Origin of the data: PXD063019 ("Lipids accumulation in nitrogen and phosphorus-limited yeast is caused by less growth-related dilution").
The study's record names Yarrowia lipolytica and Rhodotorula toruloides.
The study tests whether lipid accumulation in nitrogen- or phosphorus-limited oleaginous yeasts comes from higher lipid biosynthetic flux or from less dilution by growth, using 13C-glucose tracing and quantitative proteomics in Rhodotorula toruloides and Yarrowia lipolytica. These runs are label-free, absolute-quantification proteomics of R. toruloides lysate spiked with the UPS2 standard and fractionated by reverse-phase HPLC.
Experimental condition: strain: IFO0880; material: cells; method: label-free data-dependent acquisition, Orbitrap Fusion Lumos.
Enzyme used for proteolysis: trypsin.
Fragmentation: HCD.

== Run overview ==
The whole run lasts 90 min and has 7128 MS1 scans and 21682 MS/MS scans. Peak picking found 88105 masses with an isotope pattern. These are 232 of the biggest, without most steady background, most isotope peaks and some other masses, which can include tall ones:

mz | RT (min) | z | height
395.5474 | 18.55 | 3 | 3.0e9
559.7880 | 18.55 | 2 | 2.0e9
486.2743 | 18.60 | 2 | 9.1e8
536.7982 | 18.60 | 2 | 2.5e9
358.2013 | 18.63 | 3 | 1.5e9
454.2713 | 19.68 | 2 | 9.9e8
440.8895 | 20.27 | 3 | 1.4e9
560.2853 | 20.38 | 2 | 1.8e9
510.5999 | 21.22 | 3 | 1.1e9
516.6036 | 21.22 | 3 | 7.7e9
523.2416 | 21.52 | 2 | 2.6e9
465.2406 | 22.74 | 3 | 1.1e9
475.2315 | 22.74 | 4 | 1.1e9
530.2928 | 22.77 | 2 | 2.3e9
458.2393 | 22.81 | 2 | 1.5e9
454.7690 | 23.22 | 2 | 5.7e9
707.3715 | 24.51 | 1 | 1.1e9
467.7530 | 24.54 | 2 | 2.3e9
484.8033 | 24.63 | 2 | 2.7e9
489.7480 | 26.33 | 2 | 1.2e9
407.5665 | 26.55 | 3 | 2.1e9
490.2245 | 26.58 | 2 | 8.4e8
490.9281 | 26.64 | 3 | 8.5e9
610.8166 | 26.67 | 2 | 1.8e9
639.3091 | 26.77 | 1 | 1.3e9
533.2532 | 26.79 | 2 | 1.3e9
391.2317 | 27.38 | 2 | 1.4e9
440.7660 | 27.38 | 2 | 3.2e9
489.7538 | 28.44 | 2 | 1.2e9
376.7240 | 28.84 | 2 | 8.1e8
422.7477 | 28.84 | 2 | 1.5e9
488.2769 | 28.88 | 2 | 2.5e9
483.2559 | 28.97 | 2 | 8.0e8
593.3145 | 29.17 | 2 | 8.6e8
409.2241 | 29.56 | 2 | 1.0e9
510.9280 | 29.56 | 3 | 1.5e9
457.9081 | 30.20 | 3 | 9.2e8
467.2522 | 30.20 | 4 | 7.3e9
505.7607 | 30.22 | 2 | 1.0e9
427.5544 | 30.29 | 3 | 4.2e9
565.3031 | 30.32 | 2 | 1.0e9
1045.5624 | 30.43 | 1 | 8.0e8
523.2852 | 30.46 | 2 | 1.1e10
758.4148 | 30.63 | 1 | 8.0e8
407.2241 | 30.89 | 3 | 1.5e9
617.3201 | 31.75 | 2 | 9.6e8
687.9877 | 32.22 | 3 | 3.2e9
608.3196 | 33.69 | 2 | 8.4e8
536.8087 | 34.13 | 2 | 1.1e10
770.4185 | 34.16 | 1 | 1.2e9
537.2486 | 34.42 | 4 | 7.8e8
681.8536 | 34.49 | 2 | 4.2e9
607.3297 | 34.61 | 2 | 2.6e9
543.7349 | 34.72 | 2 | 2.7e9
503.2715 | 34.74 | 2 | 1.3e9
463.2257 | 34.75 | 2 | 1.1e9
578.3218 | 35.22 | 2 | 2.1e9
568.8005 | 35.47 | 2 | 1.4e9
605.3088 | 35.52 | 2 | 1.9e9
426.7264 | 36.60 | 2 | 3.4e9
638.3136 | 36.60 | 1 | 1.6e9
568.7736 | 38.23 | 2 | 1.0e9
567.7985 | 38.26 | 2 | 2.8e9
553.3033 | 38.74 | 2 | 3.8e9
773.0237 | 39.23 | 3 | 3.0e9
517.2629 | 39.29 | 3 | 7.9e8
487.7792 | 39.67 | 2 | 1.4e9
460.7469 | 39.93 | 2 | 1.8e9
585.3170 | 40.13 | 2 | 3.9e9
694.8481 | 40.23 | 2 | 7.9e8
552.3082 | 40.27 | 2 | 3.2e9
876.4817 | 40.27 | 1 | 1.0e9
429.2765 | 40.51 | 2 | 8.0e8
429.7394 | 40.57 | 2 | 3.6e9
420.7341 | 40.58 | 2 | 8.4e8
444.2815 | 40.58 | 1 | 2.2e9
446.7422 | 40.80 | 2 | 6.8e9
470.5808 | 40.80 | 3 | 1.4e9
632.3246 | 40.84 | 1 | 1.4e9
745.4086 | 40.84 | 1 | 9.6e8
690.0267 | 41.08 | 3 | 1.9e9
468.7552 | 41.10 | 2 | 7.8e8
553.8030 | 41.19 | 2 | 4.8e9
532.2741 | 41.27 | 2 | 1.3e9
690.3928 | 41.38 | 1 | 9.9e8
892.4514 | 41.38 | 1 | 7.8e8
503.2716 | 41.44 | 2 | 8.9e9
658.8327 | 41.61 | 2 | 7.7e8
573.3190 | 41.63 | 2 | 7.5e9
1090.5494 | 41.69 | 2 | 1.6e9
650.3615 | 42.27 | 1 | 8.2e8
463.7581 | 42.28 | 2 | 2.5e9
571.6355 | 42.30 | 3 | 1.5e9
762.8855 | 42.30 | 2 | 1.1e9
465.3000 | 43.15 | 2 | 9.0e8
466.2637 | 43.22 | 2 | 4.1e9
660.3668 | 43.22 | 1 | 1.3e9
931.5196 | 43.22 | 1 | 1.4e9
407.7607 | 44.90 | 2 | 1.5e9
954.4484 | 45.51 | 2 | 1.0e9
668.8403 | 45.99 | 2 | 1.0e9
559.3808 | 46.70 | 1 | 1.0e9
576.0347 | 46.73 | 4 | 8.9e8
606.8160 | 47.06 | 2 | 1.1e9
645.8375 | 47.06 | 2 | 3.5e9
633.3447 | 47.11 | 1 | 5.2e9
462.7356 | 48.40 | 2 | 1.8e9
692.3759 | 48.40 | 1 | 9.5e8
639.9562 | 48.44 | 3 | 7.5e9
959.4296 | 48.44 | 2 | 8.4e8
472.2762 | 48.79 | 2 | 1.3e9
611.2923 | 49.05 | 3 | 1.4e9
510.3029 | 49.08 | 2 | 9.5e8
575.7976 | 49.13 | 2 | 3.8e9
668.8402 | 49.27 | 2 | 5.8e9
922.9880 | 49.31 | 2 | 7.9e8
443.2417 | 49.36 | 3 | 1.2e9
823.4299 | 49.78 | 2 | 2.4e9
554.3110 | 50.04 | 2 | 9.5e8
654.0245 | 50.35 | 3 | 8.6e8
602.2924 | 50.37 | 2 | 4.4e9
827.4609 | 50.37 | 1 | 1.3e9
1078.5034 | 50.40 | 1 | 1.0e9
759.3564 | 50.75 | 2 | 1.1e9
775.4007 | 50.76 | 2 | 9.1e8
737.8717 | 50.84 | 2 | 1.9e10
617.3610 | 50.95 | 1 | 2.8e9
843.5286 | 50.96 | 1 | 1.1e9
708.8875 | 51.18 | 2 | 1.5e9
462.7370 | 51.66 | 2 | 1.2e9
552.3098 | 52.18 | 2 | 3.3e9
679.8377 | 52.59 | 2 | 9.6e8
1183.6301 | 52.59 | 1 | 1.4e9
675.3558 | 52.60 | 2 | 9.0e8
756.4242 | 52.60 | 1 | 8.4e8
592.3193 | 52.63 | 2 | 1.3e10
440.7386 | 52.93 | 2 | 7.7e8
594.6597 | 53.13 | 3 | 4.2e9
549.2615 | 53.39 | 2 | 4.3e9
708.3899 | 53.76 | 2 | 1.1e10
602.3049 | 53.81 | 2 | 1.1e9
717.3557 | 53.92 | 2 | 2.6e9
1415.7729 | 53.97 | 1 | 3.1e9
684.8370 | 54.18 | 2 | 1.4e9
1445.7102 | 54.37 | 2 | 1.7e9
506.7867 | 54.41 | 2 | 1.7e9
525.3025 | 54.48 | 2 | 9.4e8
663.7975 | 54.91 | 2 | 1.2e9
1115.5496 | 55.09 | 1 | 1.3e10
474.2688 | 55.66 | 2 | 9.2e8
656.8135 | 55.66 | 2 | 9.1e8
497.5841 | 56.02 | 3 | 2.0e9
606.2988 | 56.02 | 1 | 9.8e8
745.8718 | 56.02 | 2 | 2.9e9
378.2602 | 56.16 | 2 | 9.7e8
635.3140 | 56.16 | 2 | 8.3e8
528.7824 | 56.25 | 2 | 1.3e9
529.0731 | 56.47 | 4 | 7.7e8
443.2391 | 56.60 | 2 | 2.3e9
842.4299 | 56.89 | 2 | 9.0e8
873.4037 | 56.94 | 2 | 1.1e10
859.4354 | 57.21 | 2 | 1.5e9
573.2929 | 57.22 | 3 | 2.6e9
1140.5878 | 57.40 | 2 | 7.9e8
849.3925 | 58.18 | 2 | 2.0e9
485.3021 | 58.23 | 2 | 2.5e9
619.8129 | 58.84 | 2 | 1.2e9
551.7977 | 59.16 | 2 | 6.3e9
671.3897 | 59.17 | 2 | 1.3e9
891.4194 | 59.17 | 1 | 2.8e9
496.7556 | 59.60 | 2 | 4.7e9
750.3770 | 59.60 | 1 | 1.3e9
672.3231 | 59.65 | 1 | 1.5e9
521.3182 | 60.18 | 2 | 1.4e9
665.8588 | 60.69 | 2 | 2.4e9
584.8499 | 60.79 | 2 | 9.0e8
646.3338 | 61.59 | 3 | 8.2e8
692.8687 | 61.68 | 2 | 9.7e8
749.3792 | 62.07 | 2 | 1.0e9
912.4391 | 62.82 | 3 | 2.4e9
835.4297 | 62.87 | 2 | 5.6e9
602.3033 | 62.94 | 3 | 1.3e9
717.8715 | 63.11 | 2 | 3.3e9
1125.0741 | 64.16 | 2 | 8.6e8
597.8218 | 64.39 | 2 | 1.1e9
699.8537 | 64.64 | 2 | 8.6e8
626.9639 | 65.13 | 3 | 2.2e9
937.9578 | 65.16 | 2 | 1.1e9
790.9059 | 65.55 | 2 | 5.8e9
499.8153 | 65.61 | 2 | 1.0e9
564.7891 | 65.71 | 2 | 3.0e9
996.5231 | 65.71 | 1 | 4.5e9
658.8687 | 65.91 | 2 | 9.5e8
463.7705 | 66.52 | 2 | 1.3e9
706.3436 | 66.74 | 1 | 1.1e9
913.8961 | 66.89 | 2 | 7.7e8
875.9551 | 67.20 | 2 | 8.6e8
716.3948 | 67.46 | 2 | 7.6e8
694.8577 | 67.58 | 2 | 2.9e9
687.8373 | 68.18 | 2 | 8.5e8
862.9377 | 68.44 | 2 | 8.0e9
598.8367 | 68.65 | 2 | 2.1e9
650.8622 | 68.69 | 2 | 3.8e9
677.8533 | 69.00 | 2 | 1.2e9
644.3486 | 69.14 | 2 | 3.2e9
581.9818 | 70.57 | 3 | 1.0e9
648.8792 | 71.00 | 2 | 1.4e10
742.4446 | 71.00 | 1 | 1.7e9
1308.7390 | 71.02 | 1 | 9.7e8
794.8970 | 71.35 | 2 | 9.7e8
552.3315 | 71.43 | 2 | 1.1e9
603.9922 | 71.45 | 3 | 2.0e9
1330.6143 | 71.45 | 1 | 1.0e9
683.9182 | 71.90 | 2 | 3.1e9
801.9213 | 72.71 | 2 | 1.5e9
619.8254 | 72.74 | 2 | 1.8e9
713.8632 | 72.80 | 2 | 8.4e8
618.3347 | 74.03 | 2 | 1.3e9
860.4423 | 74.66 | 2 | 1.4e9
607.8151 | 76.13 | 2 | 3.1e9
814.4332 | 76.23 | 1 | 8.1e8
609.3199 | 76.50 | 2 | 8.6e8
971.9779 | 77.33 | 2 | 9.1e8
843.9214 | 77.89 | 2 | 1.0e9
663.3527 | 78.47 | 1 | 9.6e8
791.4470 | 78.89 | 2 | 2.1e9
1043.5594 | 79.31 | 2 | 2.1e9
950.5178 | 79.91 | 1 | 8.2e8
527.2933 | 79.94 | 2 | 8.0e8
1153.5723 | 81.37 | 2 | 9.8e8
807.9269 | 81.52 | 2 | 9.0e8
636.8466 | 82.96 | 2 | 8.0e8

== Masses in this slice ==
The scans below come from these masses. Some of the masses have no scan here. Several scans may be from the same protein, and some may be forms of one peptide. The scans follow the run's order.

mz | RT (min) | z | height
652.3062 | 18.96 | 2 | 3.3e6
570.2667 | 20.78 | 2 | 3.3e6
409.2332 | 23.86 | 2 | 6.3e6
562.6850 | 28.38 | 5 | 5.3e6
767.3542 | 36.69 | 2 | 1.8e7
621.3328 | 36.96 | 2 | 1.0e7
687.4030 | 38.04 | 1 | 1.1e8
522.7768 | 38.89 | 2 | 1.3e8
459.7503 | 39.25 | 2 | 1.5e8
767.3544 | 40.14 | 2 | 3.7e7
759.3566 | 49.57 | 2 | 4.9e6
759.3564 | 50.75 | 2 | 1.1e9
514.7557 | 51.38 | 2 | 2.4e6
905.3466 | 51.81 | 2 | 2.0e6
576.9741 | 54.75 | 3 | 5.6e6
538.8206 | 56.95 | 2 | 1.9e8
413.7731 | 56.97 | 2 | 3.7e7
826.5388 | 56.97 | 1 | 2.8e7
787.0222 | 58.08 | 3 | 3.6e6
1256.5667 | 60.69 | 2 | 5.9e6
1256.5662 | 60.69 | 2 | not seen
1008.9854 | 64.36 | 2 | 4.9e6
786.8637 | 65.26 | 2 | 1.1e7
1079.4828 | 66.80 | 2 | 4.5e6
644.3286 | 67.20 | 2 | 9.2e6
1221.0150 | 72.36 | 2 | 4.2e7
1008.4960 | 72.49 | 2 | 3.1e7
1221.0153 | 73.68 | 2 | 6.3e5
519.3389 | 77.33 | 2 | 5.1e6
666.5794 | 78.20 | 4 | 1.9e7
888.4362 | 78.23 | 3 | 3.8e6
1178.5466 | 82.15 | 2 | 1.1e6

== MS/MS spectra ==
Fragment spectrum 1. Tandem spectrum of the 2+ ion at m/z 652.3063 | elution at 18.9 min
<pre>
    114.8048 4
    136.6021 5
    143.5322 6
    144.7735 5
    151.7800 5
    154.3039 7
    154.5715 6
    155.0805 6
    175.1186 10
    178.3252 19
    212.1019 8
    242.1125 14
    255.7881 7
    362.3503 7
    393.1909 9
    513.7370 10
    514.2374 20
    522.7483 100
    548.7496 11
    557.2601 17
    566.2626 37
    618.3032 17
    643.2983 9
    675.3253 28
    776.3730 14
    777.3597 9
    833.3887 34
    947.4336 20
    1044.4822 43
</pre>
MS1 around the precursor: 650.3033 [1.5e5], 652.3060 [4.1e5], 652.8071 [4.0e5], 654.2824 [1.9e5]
Peptide matches:
* ATSPNGTGPQSMR - firm, 99%
From: GTPase activating rab protein (FGENESH: predicted gene_17.25, A0A0K3CVI0)
Annotated peaks:
175.1186,y1
393.1909,y3
618.3032,y5
675.3253,y6
776.3730,y7
833.3887,y8
947.4336,y9
1044.4822,y10
522.7483,y10++
566.2626,y11++
513.7370,y10-H2O++
514.2374,y10-NH3++
557.2601,y11-H2O++
155.0805,b2-H2O
242.1125,b3-H2O
643.2983,prec-H2O++
212.1019,int PN

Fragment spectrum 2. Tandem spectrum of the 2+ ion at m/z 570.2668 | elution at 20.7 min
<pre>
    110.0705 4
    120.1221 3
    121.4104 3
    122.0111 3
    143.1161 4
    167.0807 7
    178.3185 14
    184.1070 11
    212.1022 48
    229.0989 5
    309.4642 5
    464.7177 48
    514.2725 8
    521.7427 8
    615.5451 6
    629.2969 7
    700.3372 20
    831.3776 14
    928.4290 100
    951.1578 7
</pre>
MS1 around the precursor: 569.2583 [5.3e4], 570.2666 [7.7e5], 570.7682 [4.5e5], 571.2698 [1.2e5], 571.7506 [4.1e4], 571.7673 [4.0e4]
Peptide matches:
* PNPMADNQPR - firm, 99%
From: RNA helicase (FGENESH: predicted gene_2.381, A0A0K3CDW2)
Annotated peaks:
514.2725,y4
629.2969,y5
700.3372,y6
831.3776,y7
928.4290,y8
464.7177,y8++
521.7427,y9++
212.1022,b2
184.1070,a2
229.0989,int PM

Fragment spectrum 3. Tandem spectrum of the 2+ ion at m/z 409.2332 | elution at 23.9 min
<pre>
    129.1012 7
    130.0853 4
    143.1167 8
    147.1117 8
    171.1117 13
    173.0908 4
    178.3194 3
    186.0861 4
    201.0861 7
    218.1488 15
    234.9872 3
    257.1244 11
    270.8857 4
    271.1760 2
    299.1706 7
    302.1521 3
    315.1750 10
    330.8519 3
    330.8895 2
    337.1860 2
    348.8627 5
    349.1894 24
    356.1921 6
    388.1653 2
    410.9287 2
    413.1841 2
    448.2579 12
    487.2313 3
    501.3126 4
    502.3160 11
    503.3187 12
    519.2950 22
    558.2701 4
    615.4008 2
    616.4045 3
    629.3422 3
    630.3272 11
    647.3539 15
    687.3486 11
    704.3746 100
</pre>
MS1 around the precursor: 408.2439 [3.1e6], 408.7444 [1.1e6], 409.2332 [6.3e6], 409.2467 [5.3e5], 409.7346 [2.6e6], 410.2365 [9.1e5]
Peptide matches:
* IGQAVMAK - firm, 99%
From: BY PROTMAP: gi|342319447|gb|EGU11395.1| DEAH box polypeptide 36 [Rhodotorula glutinis ATCC 204091] (FGENESH: predicted gene_13.27, A0A0K3CT09)
Annotated peaks:
147.1117,y1
218.1488,y2
349.1894,y3
448.2579,y4
519.2950,y5
647.3539,y6
704.3746,y7
171.1117,b2
299.1706,b3
129.1012,y1-H2O
130.0853,y1-NH3
630.3272,y6-NH3
687.3486,y7-NH3
143.1167,a2
271.1760,a3
186.0861,int GQ
257.1244,int GQA
302.1521,int AVM
356.1921,int GQAV

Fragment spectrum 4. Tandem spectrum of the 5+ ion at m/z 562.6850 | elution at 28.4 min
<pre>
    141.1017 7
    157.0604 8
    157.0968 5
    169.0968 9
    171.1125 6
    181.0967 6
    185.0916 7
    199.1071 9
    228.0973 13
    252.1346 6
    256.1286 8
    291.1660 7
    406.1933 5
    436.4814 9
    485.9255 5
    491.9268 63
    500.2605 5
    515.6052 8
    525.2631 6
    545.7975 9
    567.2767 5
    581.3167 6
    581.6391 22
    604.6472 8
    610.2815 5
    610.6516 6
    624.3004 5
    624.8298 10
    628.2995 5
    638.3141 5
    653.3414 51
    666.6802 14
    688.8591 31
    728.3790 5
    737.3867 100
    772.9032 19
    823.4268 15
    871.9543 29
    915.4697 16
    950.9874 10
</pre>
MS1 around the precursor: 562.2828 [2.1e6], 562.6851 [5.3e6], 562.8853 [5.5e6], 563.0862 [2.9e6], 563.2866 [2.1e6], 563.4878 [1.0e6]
Peptide matches:
* SSAPTPSPSPASPTAPAGSATSHVHRPTR - good, 90%
From: Ubiquinol-cytochrome c chaperone domain-containing protein (AAT19DRAFT_12140, A0A2T0AFE4)
Annotated peaks:
545.7975,y9++
581.3167,y10++
624.8298,y11++
653.3414,y12++
688.8591,y13++
737.3867,y14++
491.9268,y14+++
772.9032,y15++
515.6052,y15+++
823.4268,y16++
871.9543,y17++
581.6391,y17+++
915.4697,y18++
610.6516,y18+++
950.9874,y19++
666.6802,y20+++
628.2995,b7
728.3790,y14-H2O++
157.0604,b2-H2O
228.0973,b3-H2O
610.2815,b7-H2O
141.1017,int AP-CO
157.0968,int PS-CO
169.0968,int AP
171.1125,int PT-CO
181.0967,int PT-H2O
185.0916,int PS
199.1071,int PT
256.1286,int SAP
525.2631,int PASPTA
567.2767,int PTPSPS

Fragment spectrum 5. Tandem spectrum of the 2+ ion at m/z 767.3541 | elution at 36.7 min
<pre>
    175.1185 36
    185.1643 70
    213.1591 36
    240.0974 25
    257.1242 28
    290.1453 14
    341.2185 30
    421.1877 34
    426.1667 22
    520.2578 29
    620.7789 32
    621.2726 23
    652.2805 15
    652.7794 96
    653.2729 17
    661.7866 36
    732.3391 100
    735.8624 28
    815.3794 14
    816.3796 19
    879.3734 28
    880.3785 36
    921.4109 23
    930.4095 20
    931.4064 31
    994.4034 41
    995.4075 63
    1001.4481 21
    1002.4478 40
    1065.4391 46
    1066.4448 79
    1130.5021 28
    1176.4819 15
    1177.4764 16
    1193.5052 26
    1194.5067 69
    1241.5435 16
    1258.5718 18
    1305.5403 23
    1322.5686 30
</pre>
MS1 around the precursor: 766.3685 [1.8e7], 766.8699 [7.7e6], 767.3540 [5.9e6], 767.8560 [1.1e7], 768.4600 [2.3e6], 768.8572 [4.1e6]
Peptide matches:
* IVQQADM(ox)PDVMDR - firm, 99%
From: RNA helicase (FGENESH: predicted gene_2.381, A0A0K3CDW2)
Annotated peaks:
175.1185,y1
290.1453,y2
421.1877,y3
520.2578,y4
732.3391,y6
879.3734,y7
994.4034,y8
1065.4391,y9
1193.5052,y10
213.1591,b2
341.2185,b3
815.3794,y7-CH4SO
1176.4819,y10-NH3
652.2805,y11-H2O++
185.1643,a2
1177.4764,y10-NH3 13C

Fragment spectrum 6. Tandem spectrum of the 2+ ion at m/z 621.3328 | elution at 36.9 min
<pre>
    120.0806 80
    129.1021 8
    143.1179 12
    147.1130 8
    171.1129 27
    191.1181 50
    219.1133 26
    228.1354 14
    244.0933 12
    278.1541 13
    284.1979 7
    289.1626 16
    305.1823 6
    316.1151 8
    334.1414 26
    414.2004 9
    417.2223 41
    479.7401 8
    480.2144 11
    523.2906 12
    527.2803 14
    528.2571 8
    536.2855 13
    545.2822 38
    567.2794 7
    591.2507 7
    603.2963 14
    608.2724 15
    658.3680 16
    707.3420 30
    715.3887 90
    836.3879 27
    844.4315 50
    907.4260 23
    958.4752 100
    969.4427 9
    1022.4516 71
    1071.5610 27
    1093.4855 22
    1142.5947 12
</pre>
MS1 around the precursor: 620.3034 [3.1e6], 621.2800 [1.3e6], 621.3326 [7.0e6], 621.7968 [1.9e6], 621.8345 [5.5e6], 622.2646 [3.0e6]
Peptide matches:
* VAINEGLQGAGGR - firm, 99%
From: Putative phosphatidylinositol N-acetylglucosaminyltransferase (FGENESH: predicted gene_5.2, A0A0K3CHC5)
Annotated peaks:
289.1626,y3
417.2223,y5
545.2822,y6
658.3680,y7
715.3887,y8
844.4315,y9
958.4752,y10
479.7401,y10++
1071.5610,y11
536.2855,y11++
1142.5947,y12
171.1129,b2
284.1979,b3
527.2803,b5
528.2571,y6-NH3
414.2004,y9-NH3++
567.2794,b6-NH3
143.1179,a2
228.1354,int IN
244.0933,int NE
Further peaks fit a co-eluting peptide: FADAEVQSDMK, charge 2, m/z 620.78; its peaks: y1 147.1130, b2 219.1133, y2 278.1541, b3 334.1414, y4 480.2144, y5 608.2724, y6 707.3420, y7 836.3879, y8 907.4260, y9 1022.4516, y10 1093.4855

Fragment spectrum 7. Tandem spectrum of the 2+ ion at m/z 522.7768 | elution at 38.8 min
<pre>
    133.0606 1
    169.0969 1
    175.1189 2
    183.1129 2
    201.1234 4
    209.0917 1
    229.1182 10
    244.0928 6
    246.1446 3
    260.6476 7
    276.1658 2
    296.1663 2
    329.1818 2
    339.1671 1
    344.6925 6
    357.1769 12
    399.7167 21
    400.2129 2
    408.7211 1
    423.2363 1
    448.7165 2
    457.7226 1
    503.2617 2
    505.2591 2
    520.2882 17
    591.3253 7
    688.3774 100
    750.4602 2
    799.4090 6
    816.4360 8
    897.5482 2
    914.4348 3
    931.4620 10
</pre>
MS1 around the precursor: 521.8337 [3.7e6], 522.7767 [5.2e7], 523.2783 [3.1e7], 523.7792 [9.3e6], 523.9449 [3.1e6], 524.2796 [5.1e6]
Peptide matches:
* IDQPAPFTR - firm, 99%
From: BY PROTMAP: gi|342319447|gb|EGU11395.1| DEAH box polypeptide 36 [Rhodotorula glutinis ATCC 204091] (FGENESH: predicted gene_13.27, A0A0K3CT09)
Annotated peaks:
175.1189,y1
276.1658,y2
423.2363,y3
520.2882,y4
260.6476,y4++
591.3253,y5
296.1663,y5++
688.3774,y6
344.6925,y6++
816.4360,y7
408.7211,y7++
931.4620,y8
229.1182,b2
357.1769,b3
503.2617,y4-NH3
799.4090,y7-NH3
399.7167,y7-H2O++
400.2129,y7-NH3++
914.4348,y8-NH3
457.7226,y8-NH3++
339.1671,b3-H2O
201.1234,a2
329.1818,a3
169.0969,int PA
244.0928,int DQ

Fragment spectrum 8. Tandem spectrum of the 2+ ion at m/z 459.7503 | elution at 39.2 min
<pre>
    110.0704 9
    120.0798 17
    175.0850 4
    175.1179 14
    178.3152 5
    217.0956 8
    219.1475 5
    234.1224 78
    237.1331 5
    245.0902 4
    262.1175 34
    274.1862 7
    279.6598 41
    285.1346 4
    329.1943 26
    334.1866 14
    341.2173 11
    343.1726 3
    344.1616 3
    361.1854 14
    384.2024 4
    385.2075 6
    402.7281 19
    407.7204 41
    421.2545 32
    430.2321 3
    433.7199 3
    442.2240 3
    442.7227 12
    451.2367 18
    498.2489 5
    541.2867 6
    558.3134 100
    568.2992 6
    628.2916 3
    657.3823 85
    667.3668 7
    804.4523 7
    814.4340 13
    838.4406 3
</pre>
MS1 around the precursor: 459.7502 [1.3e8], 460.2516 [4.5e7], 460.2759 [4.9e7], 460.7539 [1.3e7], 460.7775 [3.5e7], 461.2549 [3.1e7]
Peptide matches:
* NFVHFVR - firm, 99%
From: Proteophosphoglycan ppg4 (AAT19DRAFT_10993, A0A2S9ZYJ9)
Annotated peaks:
175.1179,y1
274.1862,y2
421.2545,y3
558.3134,y4
279.6598,y4++
657.3823,y5
329.1943,y5++
804.4523,y6
402.7281,y6++
262.1175,b2
361.1854,b3
498.2489,b4
541.2867,y4-NH3
245.0902,b2-NH3
343.1726,b3-H2O
344.1616,b3-NH3
628.2916,b5-NH3
234.1224,a2
451.2367,prec-NH3++
237.1331,int VH
285.1346,int HF
384.2024,int FVH
110.0704,imm. H
120.0798,imm. F

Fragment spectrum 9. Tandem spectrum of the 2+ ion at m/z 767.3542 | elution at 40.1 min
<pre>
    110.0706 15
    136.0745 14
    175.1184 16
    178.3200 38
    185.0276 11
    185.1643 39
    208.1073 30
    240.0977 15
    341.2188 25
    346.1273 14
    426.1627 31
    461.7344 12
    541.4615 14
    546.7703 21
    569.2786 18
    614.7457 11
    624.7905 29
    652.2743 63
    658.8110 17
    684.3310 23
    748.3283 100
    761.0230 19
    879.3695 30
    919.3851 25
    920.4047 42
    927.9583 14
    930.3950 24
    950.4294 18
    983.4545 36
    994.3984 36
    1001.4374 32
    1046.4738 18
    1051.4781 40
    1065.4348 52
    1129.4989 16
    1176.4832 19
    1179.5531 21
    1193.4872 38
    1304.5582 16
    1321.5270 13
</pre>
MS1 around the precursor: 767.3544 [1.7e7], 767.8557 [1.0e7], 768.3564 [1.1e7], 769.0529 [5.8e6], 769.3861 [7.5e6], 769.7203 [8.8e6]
The same precursor as scan 5, but 3 min later. A modification may sit on another residue here, which would move the fragments between the two sites. Recurring here: scan 5's b3, y1, y7, y8, y9 and y10.
Peptide matches:
* IVQQADMPDVM(ox)DR - firm, 99%
From: RNA helicase (FGENESH: predicted gene_2.381, A0A0K3CDW2)
Annotated peaks:
175.1184,y1
748.3283,y6
879.3695,y7
994.3984,y8
1065.4348,y9
1193.4872,y10
341.2188,b3
684.3310,y6-CH4SO
930.3950,y8-CH4SO
1001.4374,y9-CH4SO
1129.4989,y10-CH4SO
652.2743,y11-H2O++
185.1643,a2

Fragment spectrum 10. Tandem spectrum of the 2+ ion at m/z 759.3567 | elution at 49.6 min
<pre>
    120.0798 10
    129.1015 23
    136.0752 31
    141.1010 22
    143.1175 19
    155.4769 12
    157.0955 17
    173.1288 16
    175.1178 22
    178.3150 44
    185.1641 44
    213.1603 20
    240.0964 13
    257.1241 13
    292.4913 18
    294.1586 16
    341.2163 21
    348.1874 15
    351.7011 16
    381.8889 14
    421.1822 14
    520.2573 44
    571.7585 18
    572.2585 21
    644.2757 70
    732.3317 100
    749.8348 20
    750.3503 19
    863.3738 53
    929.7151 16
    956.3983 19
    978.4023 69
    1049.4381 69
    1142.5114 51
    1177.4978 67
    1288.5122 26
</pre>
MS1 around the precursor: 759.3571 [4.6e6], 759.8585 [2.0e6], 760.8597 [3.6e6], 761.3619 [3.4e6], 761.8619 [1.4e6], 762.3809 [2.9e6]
Relative to scan 5, this peptide measures about 15.99 Da lighter. Recurring here: that scan's b2, b3, y1, y3, y4 and y6. Shifted by that mass: that scan's y7 to 863.3738, y8 to 978.4023, y9 to 1049.4381, y10 to 1177.4978.
Peptide matches:
* IVQQADMPDVMDR - firm, 99%
From: RNA helicase (FGENESH: predicted gene_2.381, A0A0K3CDW2)
Annotated peaks:
175.1178,y1
421.1822,y3
520.2573,y4
732.3317,y6
863.3738,y7
978.4023,y8
1049.4381,y9
1177.4978,y10
213.1603,b2
341.2163,b3
1288.5122,y11-NH3
644.2757,y11-H2O++
185.1641,a2
750.3503,prec-H2O++
257.1241,int QQ

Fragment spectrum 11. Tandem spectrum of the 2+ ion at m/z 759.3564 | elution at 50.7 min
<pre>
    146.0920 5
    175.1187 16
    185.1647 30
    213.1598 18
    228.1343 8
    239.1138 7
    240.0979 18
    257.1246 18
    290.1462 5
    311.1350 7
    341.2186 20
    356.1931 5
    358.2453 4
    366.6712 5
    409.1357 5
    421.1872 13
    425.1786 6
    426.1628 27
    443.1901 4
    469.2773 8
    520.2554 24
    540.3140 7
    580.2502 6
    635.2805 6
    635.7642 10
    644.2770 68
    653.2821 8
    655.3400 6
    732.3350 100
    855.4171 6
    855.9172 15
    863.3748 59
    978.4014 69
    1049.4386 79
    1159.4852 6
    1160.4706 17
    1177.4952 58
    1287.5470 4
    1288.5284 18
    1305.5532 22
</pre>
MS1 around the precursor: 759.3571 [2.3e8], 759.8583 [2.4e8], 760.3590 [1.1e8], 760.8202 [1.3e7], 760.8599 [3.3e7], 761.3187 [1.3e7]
Same precursor as scan 10. Shared peaks include scan 10's y1, y3, y4, y6, y7, y8, y9 and y10.
Peptide matches:
* IVQQADMPDVMDR - firm, 99%
From: RNA helicase (FGENESH: predicted gene_2.381, A0A0K3CDW2)
Annotated peaks:
175.1187,y1
290.1462,y2
421.1872,y3
520.2554,y4
635.2805,y5
732.3350,y6
366.6712,y6++
863.3748,y7
978.4014,y8
1049.4386,y9
1177.4952,y10
1305.5532,y11
653.2821,y11++
213.1598,b2
341.2186,b3
469.2773,b4
540.3140,b5
655.3400,b6
1159.4852,y10-H2O
1160.4706,y10-NH3
580.2502,y10-H2O++
1287.5470,y11-H2O
1288.5284,y11-NH3
644.2770,y11-H2O++
185.1647,a2
228.1343,int VQ
257.1246,int QQ
356.1931,int VQQ
443.1901,int QQAD

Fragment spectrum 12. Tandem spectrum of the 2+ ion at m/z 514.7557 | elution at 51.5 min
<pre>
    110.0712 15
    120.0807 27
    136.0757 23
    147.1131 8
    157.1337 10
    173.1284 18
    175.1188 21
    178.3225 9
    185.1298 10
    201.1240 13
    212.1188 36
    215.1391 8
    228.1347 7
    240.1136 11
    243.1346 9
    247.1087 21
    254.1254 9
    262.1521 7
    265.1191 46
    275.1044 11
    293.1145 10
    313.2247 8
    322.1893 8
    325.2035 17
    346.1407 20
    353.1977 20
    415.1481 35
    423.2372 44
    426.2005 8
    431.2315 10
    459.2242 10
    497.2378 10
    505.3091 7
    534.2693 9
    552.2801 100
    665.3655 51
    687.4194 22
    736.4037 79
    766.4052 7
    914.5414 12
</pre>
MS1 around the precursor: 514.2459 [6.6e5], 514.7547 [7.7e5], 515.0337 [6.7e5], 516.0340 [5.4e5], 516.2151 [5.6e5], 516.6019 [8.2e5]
Peptide matches:
* EYALETFR - firm, 98%
From: RNA helicase (FGENESH: predicted gene_2.381, A0A0K3CDW2)
Annotated peaks:
175.1188,y1
322.1893,y2
423.2372,y3
552.2801,y4
665.3655,y5
736.4037,y6
293.1145,b2
534.2693,y4-H2O
275.1044,b2-H2O
346.1407,b3-H2O
459.2242,b4-H2O
265.1191,a2
157.1337,int AL-CO
185.1298,int AL
215.1391,int LE-CO
243.1346,int LE
120.0807,imm. F
136.0757,imm. Y

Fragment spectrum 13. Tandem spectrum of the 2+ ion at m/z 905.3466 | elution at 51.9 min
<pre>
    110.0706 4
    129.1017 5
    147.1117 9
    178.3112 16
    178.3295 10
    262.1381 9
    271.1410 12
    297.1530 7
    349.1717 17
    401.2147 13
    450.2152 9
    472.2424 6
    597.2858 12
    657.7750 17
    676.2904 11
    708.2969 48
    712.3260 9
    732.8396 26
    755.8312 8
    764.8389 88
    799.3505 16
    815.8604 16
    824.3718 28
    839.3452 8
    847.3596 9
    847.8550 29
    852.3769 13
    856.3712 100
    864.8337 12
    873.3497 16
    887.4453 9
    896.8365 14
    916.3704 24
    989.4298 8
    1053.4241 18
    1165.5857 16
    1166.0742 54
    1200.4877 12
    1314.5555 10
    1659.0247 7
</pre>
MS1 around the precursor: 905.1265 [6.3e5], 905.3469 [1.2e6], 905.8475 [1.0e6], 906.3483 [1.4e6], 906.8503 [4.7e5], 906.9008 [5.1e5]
Peptide matches: none found

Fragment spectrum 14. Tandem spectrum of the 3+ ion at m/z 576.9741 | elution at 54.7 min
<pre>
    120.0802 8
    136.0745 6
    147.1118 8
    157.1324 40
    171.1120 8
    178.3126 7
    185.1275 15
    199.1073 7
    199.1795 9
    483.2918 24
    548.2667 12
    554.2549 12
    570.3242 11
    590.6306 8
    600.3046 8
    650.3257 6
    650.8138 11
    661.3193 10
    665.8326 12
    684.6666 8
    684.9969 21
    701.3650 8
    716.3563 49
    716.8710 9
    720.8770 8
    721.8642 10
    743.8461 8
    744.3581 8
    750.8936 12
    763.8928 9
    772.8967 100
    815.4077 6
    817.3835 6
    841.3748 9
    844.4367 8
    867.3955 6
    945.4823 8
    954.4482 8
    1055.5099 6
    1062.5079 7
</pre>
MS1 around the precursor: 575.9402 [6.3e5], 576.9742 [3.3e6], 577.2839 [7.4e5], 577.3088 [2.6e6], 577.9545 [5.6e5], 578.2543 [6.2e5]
Peptide matches:
* AILTNRDPFMSPPAAK - firm, 99%
From: BY PROTMAP: gi|342319447|gb|EGU11395.1| DEAH box polypeptide 36 [Rhodotorula glutinis ATCC 204091] (FGENESH: predicted gene_13.27, A0A0K3CT09)
Annotated peaks:
147.1118,y1
483.2918,y5
570.3242,y6
701.3650,y7
945.4823,y9
665.8326,y12++
716.3563,y13++
772.8967,y14++
185.1275,b2
763.8928,y14-H2O++
157.1324,a2
120.0802,imm. F

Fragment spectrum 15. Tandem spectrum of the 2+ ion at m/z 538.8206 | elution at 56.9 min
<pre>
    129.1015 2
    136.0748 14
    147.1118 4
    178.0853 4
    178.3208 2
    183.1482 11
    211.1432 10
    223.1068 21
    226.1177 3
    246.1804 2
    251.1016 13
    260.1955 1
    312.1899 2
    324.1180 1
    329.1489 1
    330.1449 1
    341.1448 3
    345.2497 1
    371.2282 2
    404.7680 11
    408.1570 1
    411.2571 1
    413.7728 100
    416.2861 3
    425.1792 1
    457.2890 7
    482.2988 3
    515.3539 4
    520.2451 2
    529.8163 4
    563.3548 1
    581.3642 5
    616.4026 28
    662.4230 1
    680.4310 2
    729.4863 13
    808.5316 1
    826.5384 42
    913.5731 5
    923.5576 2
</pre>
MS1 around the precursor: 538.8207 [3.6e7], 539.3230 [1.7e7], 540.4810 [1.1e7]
Peptide matches:
* YSPLTVAVVK - firm, 99%
From: Ubiquinol-cytochrome c chaperone domain-containing protein (AAT19DRAFT_12140, A0A2T0AFE4)
Annotated peaks:
147.1118,y1
246.1804,y2
345.2497,y3
416.2861,y4
515.3539,y5
616.4026,y6
729.4863,y7
826.5384,y8
413.7728,y8++
913.5731,y9
457.2890,y9++
251.1016,b2
129.1015,y1-H2O
808.5316,y8-H2O
404.7680,y8-H2O++
330.1449,b3-H2O
223.1068,a2
529.8163,prec-H2O++
183.1482,int PL-CO
211.1432,int PL
312.1899,int PLT
371.2282,int TVAV
411.2571,int PLTV
482.2988,int PLTVA
581.3642,int PLTVAV
136.0748,imm. Y

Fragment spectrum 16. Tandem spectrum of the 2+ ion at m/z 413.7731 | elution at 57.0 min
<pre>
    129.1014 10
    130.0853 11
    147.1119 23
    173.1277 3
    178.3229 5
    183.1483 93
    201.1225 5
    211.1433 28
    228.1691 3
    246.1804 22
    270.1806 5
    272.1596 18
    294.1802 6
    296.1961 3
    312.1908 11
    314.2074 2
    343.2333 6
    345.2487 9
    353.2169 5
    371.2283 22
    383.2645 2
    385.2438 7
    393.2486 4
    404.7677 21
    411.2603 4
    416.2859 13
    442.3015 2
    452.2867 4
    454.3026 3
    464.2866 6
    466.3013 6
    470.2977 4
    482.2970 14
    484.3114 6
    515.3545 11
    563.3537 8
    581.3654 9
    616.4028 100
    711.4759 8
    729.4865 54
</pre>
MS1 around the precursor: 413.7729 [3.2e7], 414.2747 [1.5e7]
Against scan 15, this peptide measures about 250.10 Da lighter. The two peak together, so the shorter may have broken off the longer in the ion source. The peaks in common include that scan's y1, y2, y3, y4, y5, y6 and y7.
Peptide matches:
* PLTVAVVK - firm, 99%
From: Ubiquinol-cytochrome c chaperone domain-containing protein (AAT19DRAFT_12140, A0A2T0AFE4)
Annotated peaks:
147.1119,y1
246.1804,y2
345.2487,y3
416.2859,y4
515.3545,y5
616.4028,y6
729.4865,y7
211.1433,b2
312.1908,b3
411.2603,b4
482.2970,b5
581.3654,b6
129.1014,y1-H2O
130.0853,y1-NH3
228.1691,y2-H2O
711.4759,y7-H2O
294.1802,b3-H2O
393.2486,b4-H2O
464.2866,b5-H2O
563.3537,b6-H2O
183.1483,a2
383.2645,a4
454.3026,a5
404.7677,prec-H2O++
173.1277,int TV-CO
201.1225,int TV
270.1806,int VAV
272.1596,int TVA
296.1961,int LTV-H2O
314.2074,int LTV
371.2283,int TVAV
385.2438,int LTVA

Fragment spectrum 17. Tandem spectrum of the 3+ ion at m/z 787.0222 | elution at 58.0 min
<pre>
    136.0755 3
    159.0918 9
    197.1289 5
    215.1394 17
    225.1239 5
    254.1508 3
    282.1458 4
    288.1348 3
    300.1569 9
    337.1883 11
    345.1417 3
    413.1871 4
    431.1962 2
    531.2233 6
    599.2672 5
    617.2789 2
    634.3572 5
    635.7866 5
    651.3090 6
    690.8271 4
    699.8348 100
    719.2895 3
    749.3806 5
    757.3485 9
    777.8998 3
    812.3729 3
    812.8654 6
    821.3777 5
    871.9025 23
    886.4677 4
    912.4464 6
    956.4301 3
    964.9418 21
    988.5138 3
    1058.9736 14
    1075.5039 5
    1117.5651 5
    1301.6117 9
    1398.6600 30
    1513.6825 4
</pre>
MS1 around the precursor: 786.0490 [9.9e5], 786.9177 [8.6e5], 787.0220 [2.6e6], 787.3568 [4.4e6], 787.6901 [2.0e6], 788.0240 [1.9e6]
Peptide matches:
* EIGMWTQDPPEYYDTTERK - firm, 99%
From: Proteophosphoglycan ppg4 (AAT19DRAFT_10993, A0A2S9ZYJ9)
Annotated peaks:
634.3572,y5
749.3806,y6
912.4464,y7
1075.5039,y8
1301.6117,y10
651.3090,y10++
1398.6600,y11
699.8348,y11++
1513.6825,y12
757.3485,y12++
821.3777,y13++
871.9025,y14++
964.9418,y15++
1058.9736,y17++
300.1569,b3
431.1962,b4
617.2789,b5
690.8271,y11-H2O++
812.3729,y13-H2O++
812.8654,y13-NH3++
956.4301,y15-NH3++
225.1239,b2-H2O
282.1458,b3-H2O
413.1871,b4-H2O
599.2672,b5-H2O
215.1394,a2
288.1348,int WT
345.1417,int TQD
531.2233,int WTQD
136.0755,imm. Y
159.0918,imm. W

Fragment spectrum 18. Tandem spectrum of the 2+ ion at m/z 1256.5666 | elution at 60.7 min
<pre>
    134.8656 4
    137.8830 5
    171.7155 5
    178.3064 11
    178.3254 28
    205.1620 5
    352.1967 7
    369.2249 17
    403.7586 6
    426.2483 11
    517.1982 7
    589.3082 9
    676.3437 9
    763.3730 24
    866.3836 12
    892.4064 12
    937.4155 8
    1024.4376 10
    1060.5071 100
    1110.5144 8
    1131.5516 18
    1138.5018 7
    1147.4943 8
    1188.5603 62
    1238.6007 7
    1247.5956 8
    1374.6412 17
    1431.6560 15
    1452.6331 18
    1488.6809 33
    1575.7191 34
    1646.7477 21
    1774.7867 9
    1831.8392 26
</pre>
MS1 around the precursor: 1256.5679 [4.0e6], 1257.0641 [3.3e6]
Peptide matches:
* FAGGNSFGGAASGGWGAPAQ(deam)SSYGPPR - firm, 98%
From: RNA helicase (FGENESH: predicted gene_2.381, A0A0K3CDW2)
Annotated peaks:
369.2249,y3
426.2483,y4
589.3082,y5
676.3437,y6
763.3730,y7
892.4064,y8
1060.5071,y10
1131.5516,y11
1188.5603,y12
1374.6412,y13
1431.6560,y14
1488.6809,y15
1575.7191,y16
1646.7477,y17
1774.7867,y19
1831.8392,y20
1147.4943,y25++
866.3836,b10
937.4155,b11
1024.4376,b12
1138.5018,b14
1452.6331,b17
352.1967,y3-NH3
517.1982,b6-NH3

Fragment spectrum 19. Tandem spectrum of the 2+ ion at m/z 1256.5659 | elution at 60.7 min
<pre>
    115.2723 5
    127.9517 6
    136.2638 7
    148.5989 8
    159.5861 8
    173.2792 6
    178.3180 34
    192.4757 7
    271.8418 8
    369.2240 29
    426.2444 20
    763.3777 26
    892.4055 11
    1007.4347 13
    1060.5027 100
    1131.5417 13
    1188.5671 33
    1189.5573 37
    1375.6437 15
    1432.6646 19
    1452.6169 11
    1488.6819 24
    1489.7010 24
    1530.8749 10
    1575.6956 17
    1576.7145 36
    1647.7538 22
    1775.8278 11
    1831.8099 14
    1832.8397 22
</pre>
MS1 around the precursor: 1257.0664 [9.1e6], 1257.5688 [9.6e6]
Same precursor as scan 18 and at about the same time. Shared peaks include that scan's y7, y8, y10, y11, y12, y15, y16 and y20.
Peptide matches:
* FAGGNSFGGAASGGWGAPAQ(deam)SSYGPPR - good, 90%
From: RNA helicase (FGENESH: predicted gene_2.381, A0A0K3CDW2)
Annotated peaks:
369.2240,y3
426.2444,y4
763.3777,y7
892.4055,y8
1060.5027,y10
1131.5417,y11
1188.5671,y12
1488.6819,y15
1575.6956,y16
1831.8099,y20
1452.6169,b17
1007.4347,b12-NH3

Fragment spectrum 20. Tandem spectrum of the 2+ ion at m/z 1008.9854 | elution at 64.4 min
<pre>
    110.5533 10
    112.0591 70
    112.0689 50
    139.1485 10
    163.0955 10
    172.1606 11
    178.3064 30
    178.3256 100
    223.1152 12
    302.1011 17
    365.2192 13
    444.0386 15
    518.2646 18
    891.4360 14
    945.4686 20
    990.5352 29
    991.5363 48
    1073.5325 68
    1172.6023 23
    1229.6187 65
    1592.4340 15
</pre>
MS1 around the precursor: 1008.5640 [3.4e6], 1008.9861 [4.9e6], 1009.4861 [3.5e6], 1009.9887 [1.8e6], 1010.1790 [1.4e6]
Peptide matches:
* EMLDEGLGVGAANLEGSQAR - good, 85%
* EMIDEGLGVGAANLEGSQAR - speculative, 5%
From: Glycosyl transferase CAP10 domain-containing protein (FGENESH: predicted gene_11.280, A0A0K3CLV6)
Annotated peaks (best match):
518.2646,y5
945.4686,y9
1073.5325,y11
1172.6023,y12
1229.6187,y13

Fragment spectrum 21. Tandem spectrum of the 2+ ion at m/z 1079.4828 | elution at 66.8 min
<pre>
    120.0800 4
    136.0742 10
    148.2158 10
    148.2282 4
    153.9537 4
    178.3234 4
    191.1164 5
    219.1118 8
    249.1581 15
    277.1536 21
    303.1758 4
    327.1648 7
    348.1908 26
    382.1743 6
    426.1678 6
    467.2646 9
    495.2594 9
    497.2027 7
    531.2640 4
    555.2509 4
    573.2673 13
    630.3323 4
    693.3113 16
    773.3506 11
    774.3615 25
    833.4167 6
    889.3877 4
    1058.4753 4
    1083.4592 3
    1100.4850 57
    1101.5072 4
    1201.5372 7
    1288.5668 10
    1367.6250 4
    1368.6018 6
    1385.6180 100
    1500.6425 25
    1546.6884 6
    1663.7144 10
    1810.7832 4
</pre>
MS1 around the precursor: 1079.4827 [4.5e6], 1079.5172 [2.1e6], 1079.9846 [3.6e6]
Peptide matches:
* YLAFYDPSTPNN(deam)GWNNQR - firm, 99%
From: Proteophosphoglycan ppg4 (AAT19DRAFT_10993, A0A2S9ZYJ9)
Annotated peaks:
303.1758,y2
531.2640,y4
774.3615,y6
889.3877,y7
1100.4850,y9
1201.5372,y10
1288.5668,y11
1385.6180,y12
693.3113,y12++
1500.6425,y13
1663.7144,y14
1810.7832,y15
277.1536,b2
348.1908,b3
495.2594,b4
773.3506,b6
1058.4753,b9
1083.4592,y9-NH3
1368.6018,y12-NH3
249.1581,a2
467.2646,a4
191.1164,int AF-CO
219.1118,int AF
382.1743,int AFY
426.1678,int FYD
497.2027,int AFYD
120.0800,imm. F
136.0742,imm. Y

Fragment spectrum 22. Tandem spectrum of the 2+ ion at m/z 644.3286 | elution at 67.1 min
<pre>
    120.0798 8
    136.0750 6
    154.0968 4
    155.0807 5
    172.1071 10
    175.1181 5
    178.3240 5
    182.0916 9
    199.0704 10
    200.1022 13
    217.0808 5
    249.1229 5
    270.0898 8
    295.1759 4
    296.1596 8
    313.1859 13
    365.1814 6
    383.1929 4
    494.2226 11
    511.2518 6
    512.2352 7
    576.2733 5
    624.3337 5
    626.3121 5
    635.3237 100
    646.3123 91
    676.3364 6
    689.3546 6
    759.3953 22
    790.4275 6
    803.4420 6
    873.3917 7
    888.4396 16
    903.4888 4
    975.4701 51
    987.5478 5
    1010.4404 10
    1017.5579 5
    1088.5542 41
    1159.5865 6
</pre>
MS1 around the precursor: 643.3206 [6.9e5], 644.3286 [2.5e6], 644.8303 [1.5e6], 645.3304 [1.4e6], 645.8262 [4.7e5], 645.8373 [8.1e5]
Peptide matches:
* QALSEIPWGMR - firm, 99%
From: 26S protease regulatory subunit 7 (Rt10032_c08g3515, A0A511KGK4)
Annotated peaks:
175.1181,y1
646.3123,y5
759.3953,y6
888.4396,y7
975.4701,y8
1088.5542,y9
1159.5865,y10
200.1022,b2
313.1859,b3
182.0916,b2-H2O
295.1759,b3-H2O
296.1596,b3-NH3
383.1929,b4-NH3
511.2518,b5-H2O
512.2352,b5-NH3
624.3337,b6-H2O
172.1071,a2
635.3237,prec-H2O++
199.0704,int SE-H2O
217.0808,int SE

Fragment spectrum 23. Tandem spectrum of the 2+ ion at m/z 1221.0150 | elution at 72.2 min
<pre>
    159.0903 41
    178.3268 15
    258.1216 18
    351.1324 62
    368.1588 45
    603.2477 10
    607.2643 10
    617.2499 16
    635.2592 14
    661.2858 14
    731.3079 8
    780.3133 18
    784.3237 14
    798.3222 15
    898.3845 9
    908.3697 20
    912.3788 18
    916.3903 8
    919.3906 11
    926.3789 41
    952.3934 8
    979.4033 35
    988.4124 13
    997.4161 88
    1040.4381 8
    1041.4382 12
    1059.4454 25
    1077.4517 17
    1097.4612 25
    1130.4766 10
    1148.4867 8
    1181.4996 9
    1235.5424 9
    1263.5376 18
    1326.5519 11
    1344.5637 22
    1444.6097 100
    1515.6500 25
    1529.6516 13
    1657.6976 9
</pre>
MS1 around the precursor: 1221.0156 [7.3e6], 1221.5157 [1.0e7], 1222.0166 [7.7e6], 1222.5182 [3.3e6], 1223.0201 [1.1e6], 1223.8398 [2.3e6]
Peptide matches:
* MGGAGGGFYQAPSYGGAGAGGGSSAWY - good, 90%
From: RNA helicase (FGENESH: predicted gene_2.381, A0A0K3CDW2)
Annotated peaks:
368.1588,y2
784.3237,y8
912.3788,y10
1040.4381,y12
1097.4612,y13
1444.6097,y16
1515.6500,y17
635.2592,b8
798.3222,b9
926.3789,b10
997.4161,b11
1181.4996,b13
1344.5637,b14
1529.6516,b17
1657.6976,b19
617.2499,b8-H2O
780.3133,b9-H2O
908.3697,b10-H2O
979.4033,b11-H2O
1077.4517,b12-NH3
1326.5519,b14-H2O
607.2643,a8
898.3845,a10
258.1216,int AW
159.0903,imm. W

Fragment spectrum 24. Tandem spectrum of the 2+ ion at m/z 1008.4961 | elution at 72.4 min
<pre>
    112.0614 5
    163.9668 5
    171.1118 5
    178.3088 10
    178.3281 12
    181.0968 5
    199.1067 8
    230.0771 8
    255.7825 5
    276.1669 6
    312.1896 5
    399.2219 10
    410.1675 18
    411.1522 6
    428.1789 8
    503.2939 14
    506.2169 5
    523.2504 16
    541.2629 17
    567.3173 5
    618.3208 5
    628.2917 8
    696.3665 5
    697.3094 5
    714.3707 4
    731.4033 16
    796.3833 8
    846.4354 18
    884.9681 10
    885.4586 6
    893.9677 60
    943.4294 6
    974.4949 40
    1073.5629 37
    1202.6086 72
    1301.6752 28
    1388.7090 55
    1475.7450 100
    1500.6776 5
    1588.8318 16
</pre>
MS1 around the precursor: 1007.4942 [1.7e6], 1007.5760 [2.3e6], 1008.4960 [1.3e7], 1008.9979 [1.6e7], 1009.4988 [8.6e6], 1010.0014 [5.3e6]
Peptide matches:
* NDPTLSSVEVQDLDNLTR - firm, 99%
From: BY PROTMAP: gi|342319447|gb|EGU11395.1| DEAH box polypeptide 36 [Rhodotorula glutinis ATCC 204091] (FGENESH: predicted gene_13.27, A0A0K3CT09)
Annotated peaks:
276.1669,y2
503.2939,y4
618.3208,y5
731.4033,y6
846.4354,y7
974.4949,y8
1073.5629,y9
1202.6086,y10
1301.6752,y11
1388.7090,y12
1475.7450,y13
1588.8318,y14
893.9677,y16++
230.0771,b2
428.1789,b4
541.2629,b5
628.2917,b6
943.4294,b9
714.3707,y6-NH3
884.9681,y16-H2O++
885.4586,y16-NH3++
410.1675,b4-H2O
411.1522,b4-NH3
523.2504,b5-H2O
697.3094,b7-H2O
796.3833,b8-H2O
171.1118,int PT-CO
181.0968,int PT-H2O
199.1067,int PT
399.2219,int PTLS

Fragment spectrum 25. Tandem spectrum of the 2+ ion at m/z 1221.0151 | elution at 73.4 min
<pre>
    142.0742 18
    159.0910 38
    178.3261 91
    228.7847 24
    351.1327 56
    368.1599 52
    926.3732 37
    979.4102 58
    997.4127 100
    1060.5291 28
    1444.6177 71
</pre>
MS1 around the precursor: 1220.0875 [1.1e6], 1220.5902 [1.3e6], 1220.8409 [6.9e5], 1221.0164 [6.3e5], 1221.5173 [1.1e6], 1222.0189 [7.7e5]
Same precursor as scan 23. The peaks in common include that scan's b10, b11, y2 and y16.
Peptide matches:
* MGGAGGGFYQAPSYGGAGAGGGSSAWY - tentative, 60%
From: RNA helicase (FGENESH: predicted gene_2.381, A0A0K3CDW2), if the peptide is right
Annotated peaks:
368.1599,y2
1444.6177,y16
926.3732,b10
997.4127,b11
979.4102,b11-H2O
159.0910,imm. W

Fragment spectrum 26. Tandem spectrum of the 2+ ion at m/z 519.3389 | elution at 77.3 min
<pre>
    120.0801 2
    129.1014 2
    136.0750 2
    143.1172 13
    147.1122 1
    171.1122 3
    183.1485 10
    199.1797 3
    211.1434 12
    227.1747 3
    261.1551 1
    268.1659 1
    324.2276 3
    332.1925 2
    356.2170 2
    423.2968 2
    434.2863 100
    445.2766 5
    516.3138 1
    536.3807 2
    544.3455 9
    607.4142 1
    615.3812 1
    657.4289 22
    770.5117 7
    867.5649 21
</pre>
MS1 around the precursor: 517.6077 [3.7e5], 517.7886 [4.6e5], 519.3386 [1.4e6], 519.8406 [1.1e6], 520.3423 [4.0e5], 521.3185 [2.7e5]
Peptide matches:
* GIPLLVLANK - firm, 99%
From: RHTO0S29e01156g1_1 (RHTO0S_29e01156g, A0A061BI34)
Annotated peaks:
147.1122,y1
261.1551,y2
332.1925,y3
445.2766,y4
544.3455,y5
657.4289,y6
770.5117,y7
867.5649,y8
434.2863,y8++
171.1122,b2
268.1659,b3
129.1014,y1-H2O
143.1172,a2
183.1485,int IP-CO
199.1797,int LL-CO
211.1434,int IP
227.1747,int LL
324.2276,int IPL
423.2968,int PLLV
536.3807,int PLLVL
607.4142,int PLLVLA

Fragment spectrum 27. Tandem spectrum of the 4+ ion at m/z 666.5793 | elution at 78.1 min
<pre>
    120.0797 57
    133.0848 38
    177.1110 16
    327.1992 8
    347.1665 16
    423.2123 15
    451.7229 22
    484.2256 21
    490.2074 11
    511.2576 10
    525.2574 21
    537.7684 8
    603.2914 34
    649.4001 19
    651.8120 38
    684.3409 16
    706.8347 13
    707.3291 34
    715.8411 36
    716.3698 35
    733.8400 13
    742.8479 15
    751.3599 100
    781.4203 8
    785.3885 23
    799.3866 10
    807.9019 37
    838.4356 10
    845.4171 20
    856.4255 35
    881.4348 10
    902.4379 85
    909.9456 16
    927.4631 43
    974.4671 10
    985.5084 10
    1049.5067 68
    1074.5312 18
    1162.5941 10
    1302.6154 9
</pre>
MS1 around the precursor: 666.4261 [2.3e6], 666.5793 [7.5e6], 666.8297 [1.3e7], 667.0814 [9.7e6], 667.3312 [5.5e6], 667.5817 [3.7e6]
Peptide matches:
* RM(ox)ADLLEGFLAQNNFAATSIHGDR - firm, 99%
From: RNA helicase (FGENESH: predicted gene_2.381, A0A0K3CDW2)
Annotated peaks:
347.1665,y3
484.2256,y4
684.3409,y6
785.3885,y7
856.4255,y8
927.4631,y9
1074.5312,y10
537.7684,y10++
1302.6154,y12
651.8120,y12++
715.8411,y13++
751.3599,y14++
807.9019,y15++
881.4348,y16++
909.9456,y17++
974.4671,y18++
490.2074,b4
603.2914,b5
716.3698,b6
845.4171,b7
423.2123,b7++
902.4379,b8
451.7229,b8++
1049.5067,b9
525.2574,b9++
1162.5941,b10
706.8347,y13-H2O++
707.3291,y13-NH3++
742.8479,y14-NH3++
799.3866,y15-NH3++
781.4203,b7-CH4SO
838.4356,b8-CH4SO
985.5084,b9-CH4SO
120.0797,imm. F

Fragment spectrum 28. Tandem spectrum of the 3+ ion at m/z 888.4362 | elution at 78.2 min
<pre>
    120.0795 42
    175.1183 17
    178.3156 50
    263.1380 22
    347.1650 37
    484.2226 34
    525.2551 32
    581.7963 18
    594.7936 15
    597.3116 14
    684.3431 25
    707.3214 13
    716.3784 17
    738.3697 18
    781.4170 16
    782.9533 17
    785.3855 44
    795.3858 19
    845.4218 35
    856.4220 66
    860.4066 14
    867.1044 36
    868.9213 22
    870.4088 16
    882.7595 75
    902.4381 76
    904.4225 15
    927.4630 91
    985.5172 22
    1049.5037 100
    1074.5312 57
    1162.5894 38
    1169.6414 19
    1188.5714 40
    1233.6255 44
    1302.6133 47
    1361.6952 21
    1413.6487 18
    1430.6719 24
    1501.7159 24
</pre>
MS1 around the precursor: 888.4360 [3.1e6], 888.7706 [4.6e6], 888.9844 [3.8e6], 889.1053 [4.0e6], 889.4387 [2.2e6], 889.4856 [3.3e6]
Same neutral mass as scan 27, in a different charge state and at about the same time. Shared peaks include that scan's y3, y4, y6, y7, y8, y9, y10 and y12.
Peptide matches:
* RM(ox)ADLLEGFLAQNNFAATSIHGDR - firm, 99%
From: RNA helicase (FGENESH: predicted gene_2.381, A0A0K3CDW2)
Annotated peaks:
175.1183,y1
347.1650,y3
484.2226,y4
597.3116,y5
684.3431,y6
785.3855,y7
856.4220,y8
927.4630,y9
1074.5312,y10
1188.5714,y11
594.7936,y11++
1302.6133,y12
1430.6719,y13
1501.7159,y14
716.3784,b6
845.4218,b7
902.4381,b8
1049.5037,b9
525.2551,b9++
1162.5894,b10
581.7963,b10++
1233.6255,b11
1361.6952,b12
738.3697,b13++
795.3858,b14++
868.9213,b15++
1413.6487,y13-NH3
707.3214,y13-NH3++
781.4170,b7-CH4SO
860.4066,b15-NH3++
867.1044,prec-CH4SO+++
882.7595,prec-NH3+++
120.0795,imm. F

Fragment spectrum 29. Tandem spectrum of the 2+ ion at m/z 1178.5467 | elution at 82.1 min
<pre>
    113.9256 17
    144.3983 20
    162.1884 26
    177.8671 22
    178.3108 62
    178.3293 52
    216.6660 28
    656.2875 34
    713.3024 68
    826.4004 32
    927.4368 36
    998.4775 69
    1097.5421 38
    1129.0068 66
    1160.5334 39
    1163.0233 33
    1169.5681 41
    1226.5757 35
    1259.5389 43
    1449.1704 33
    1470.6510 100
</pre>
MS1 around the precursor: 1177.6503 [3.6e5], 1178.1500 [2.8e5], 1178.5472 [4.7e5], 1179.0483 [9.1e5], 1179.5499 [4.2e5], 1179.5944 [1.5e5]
Peptide matches:
* VPYYSYIDEEVATLGGSDSYK - good, 90%
From: Proteophosphoglycan ppg4 (AAT19DRAFT_10993, A0A2S9ZYJ9)
Annotated peaks:
656.2875,y6
713.3024,y7
826.4004,y8
927.4368,y9
998.4775,y10
1097.5421,y11
1226.5757,y12
1470.6510,y14
1129.0068,y20++
1259.5389,b10

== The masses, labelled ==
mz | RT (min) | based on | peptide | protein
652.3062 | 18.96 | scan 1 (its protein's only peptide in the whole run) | ATSPNGTGPQSMR | GTPase activating rab protein (A0A0K3CVI0) (rests on one peptide)
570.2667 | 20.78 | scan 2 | PNPMADNQPR | RNA helicase (A0A0K3CDW2)
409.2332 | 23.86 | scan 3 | IGQAVMAK | BY PROTMAP: gi|342319447|gb|EGU11395.1| DEAH box polypeptide 36 [Rhodotorula glutinis ATCC 204091] (A0A0K3CT09)
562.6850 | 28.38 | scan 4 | SSAPTPSPSPASPTAPAGSATSHVHRPTR | Ubiquinol-cytochrome c chaperone domain-containing protein (A0A2T0AFE4)
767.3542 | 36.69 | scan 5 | IVQQADM(ox)PDVMDR | RNA helicase (A0A0K3CDW2)
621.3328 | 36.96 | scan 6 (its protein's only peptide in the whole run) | VAINEGLQGAGGR | Putative phosphatidylinositol N-acetylglucosaminyltransferase (A0A0K3CHC5) (rests on one peptide)
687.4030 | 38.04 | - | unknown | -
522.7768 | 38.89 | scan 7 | IDQPAPFTR | BY PROTMAP: gi|342319447|gb|EGU11395.1| DEAH box polypeptide 36 [Rhodotorula glutinis ATCC 204091] (A0A0K3CT09)
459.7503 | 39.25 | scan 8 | NFVHFVR | Proteophosphoglycan ppg4 (A0A2S9ZYJ9)
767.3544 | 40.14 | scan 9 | IVQQADMPDVM(ox)DR | RNA helicase (A0A0K3CDW2)
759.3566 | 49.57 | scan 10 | IVQQADMPDVMDR | RNA helicase (A0A0K3CDW2)
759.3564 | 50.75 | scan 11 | IVQQADMPDVMDR | RNA helicase (A0A0K3CDW2)
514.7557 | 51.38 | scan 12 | EYALETFR | RNA helicase (A0A0K3CDW2)
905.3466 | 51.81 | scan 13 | unknown | -
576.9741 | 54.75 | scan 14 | AILTNRDPFMSPPAAK | BY PROTMAP: gi|342319447|gb|EGU11395.1| DEAH box polypeptide 36 [Rhodotorula glutinis ATCC 204091] (A0A0K3CT09)
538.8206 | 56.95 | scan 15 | YSPLTVAVVK | Ubiquinol-cytochrome c chaperone domain-containing protein (A0A2T0AFE4)
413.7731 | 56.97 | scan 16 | PLTVAVVK | Ubiquinol-cytochrome c chaperone domain-containing protein (A0A2T0AFE4)
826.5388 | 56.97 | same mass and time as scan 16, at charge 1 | PLTVAVVK | Ubiquinol-cytochrome c chaperone domain-containing protein (A0A2T0AFE4)
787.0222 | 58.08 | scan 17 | EIGMWTQDPPEYYDTTERK | Proteophosphoglycan ppg4 (A0A2S9ZYJ9)
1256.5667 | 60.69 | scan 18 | FAGGNSFGGAASGGWGAPAQ(deam)SSYGPPR | RNA helicase (A0A0K3CDW2)
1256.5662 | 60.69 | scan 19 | FAGGNSFGGAASGGWGAPAQ(deam)SSYGPPR | RNA helicase (A0A0K3CDW2)
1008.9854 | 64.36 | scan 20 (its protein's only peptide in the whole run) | EMLDEGLGVGAANLEGSQAR | Glycosyl transferase CAP10 domain-containing protein (A0A0K3CLV6) (rests on one peptide)
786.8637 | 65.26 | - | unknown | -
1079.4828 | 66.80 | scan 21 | YLAFYDPSTPNN(deam)GWNNQR | Proteophosphoglycan ppg4 (A0A2S9ZYJ9)
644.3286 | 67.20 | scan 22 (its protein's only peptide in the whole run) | QALSEIPWGMR | 26S protease regulatory subunit 7 (A0A511KGK4) (rests on one peptide)
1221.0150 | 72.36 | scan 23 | MGGAGGGFYQAPSYGGAGAGGGSSAWY | RNA helicase (A0A0K3CDW2)
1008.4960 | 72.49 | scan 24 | NDPTLSSVEVQDLDNLTR | BY PROTMAP: gi|342319447|gb|EGU11395.1| DEAH box polypeptide 36 [Rhodotorula glutinis ATCC 204091] (A0A0K3CT09)
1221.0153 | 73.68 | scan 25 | MGGAGGGFYQAPSYGGAGAGGGSSAWY (uncertain) | RNA helicase (A0A0K3CDW2), if the peptide is right
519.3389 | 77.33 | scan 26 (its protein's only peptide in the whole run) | GIPLLVLANK | RHTO0S29e01156g1_1 (A0A061BI34) (rests on one peptide)
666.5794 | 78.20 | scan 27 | RM(ox)ADLLEGFLAQNNFAATSIHGDR | RNA helicase (A0A0K3CDW2)
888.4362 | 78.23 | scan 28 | RM(ox)ADLLEGFLAQNNFAATSIHGDR | RNA helicase (A0A0K3CDW2)
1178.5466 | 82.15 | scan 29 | VPYYSYIDEEVATLGGSDSYK | Proteophosphoglycan ppg4 (A0A2S9ZYJ9)

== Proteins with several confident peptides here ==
- Scans 2, 5, 9, 10, 11, 12, 18, 19, 23, 27 and 28: 6 peptides of RNA helicase (FGENESH: predicted gene_2.381, A0A0K3CDW2). These scans cover residues 243-252, 358-370, 446-469, 475-482 and 606-659 of its 659 residues. Scan 25 may belong here too.
- Scans 3, 7, 14 and 24: 4 peptides of BY PROTMAP: gi|342319447|gb|EGU11395.1| DEAH box polypeptide 36 [Rhodotorula glutinis ATCC 204091] (FGENESH: predicted gene_13.27, A0A0K3CT09). These scans cover residues 311-319, 1037-1052, 1348-1365 and 2145-2152 of its 2277 residues.
- Scans 4, 15 and 16: 3 peptides of Ubiquinol-cytochrome c chaperone domain-containing protein (AAT19DRAFT_12140, A0A2T0AFE4). These scans cover residues 33-61 and 82-91 of its 373 residues.
- Scans 8, 17, 21 and 29: 4 peptides of Proteophosphoglycan ppg4 (AAT19DRAFT_10993, A0A2S9ZYJ9). These scans cover residues 373-379, 404-424 and 592-628 of its 944 residues.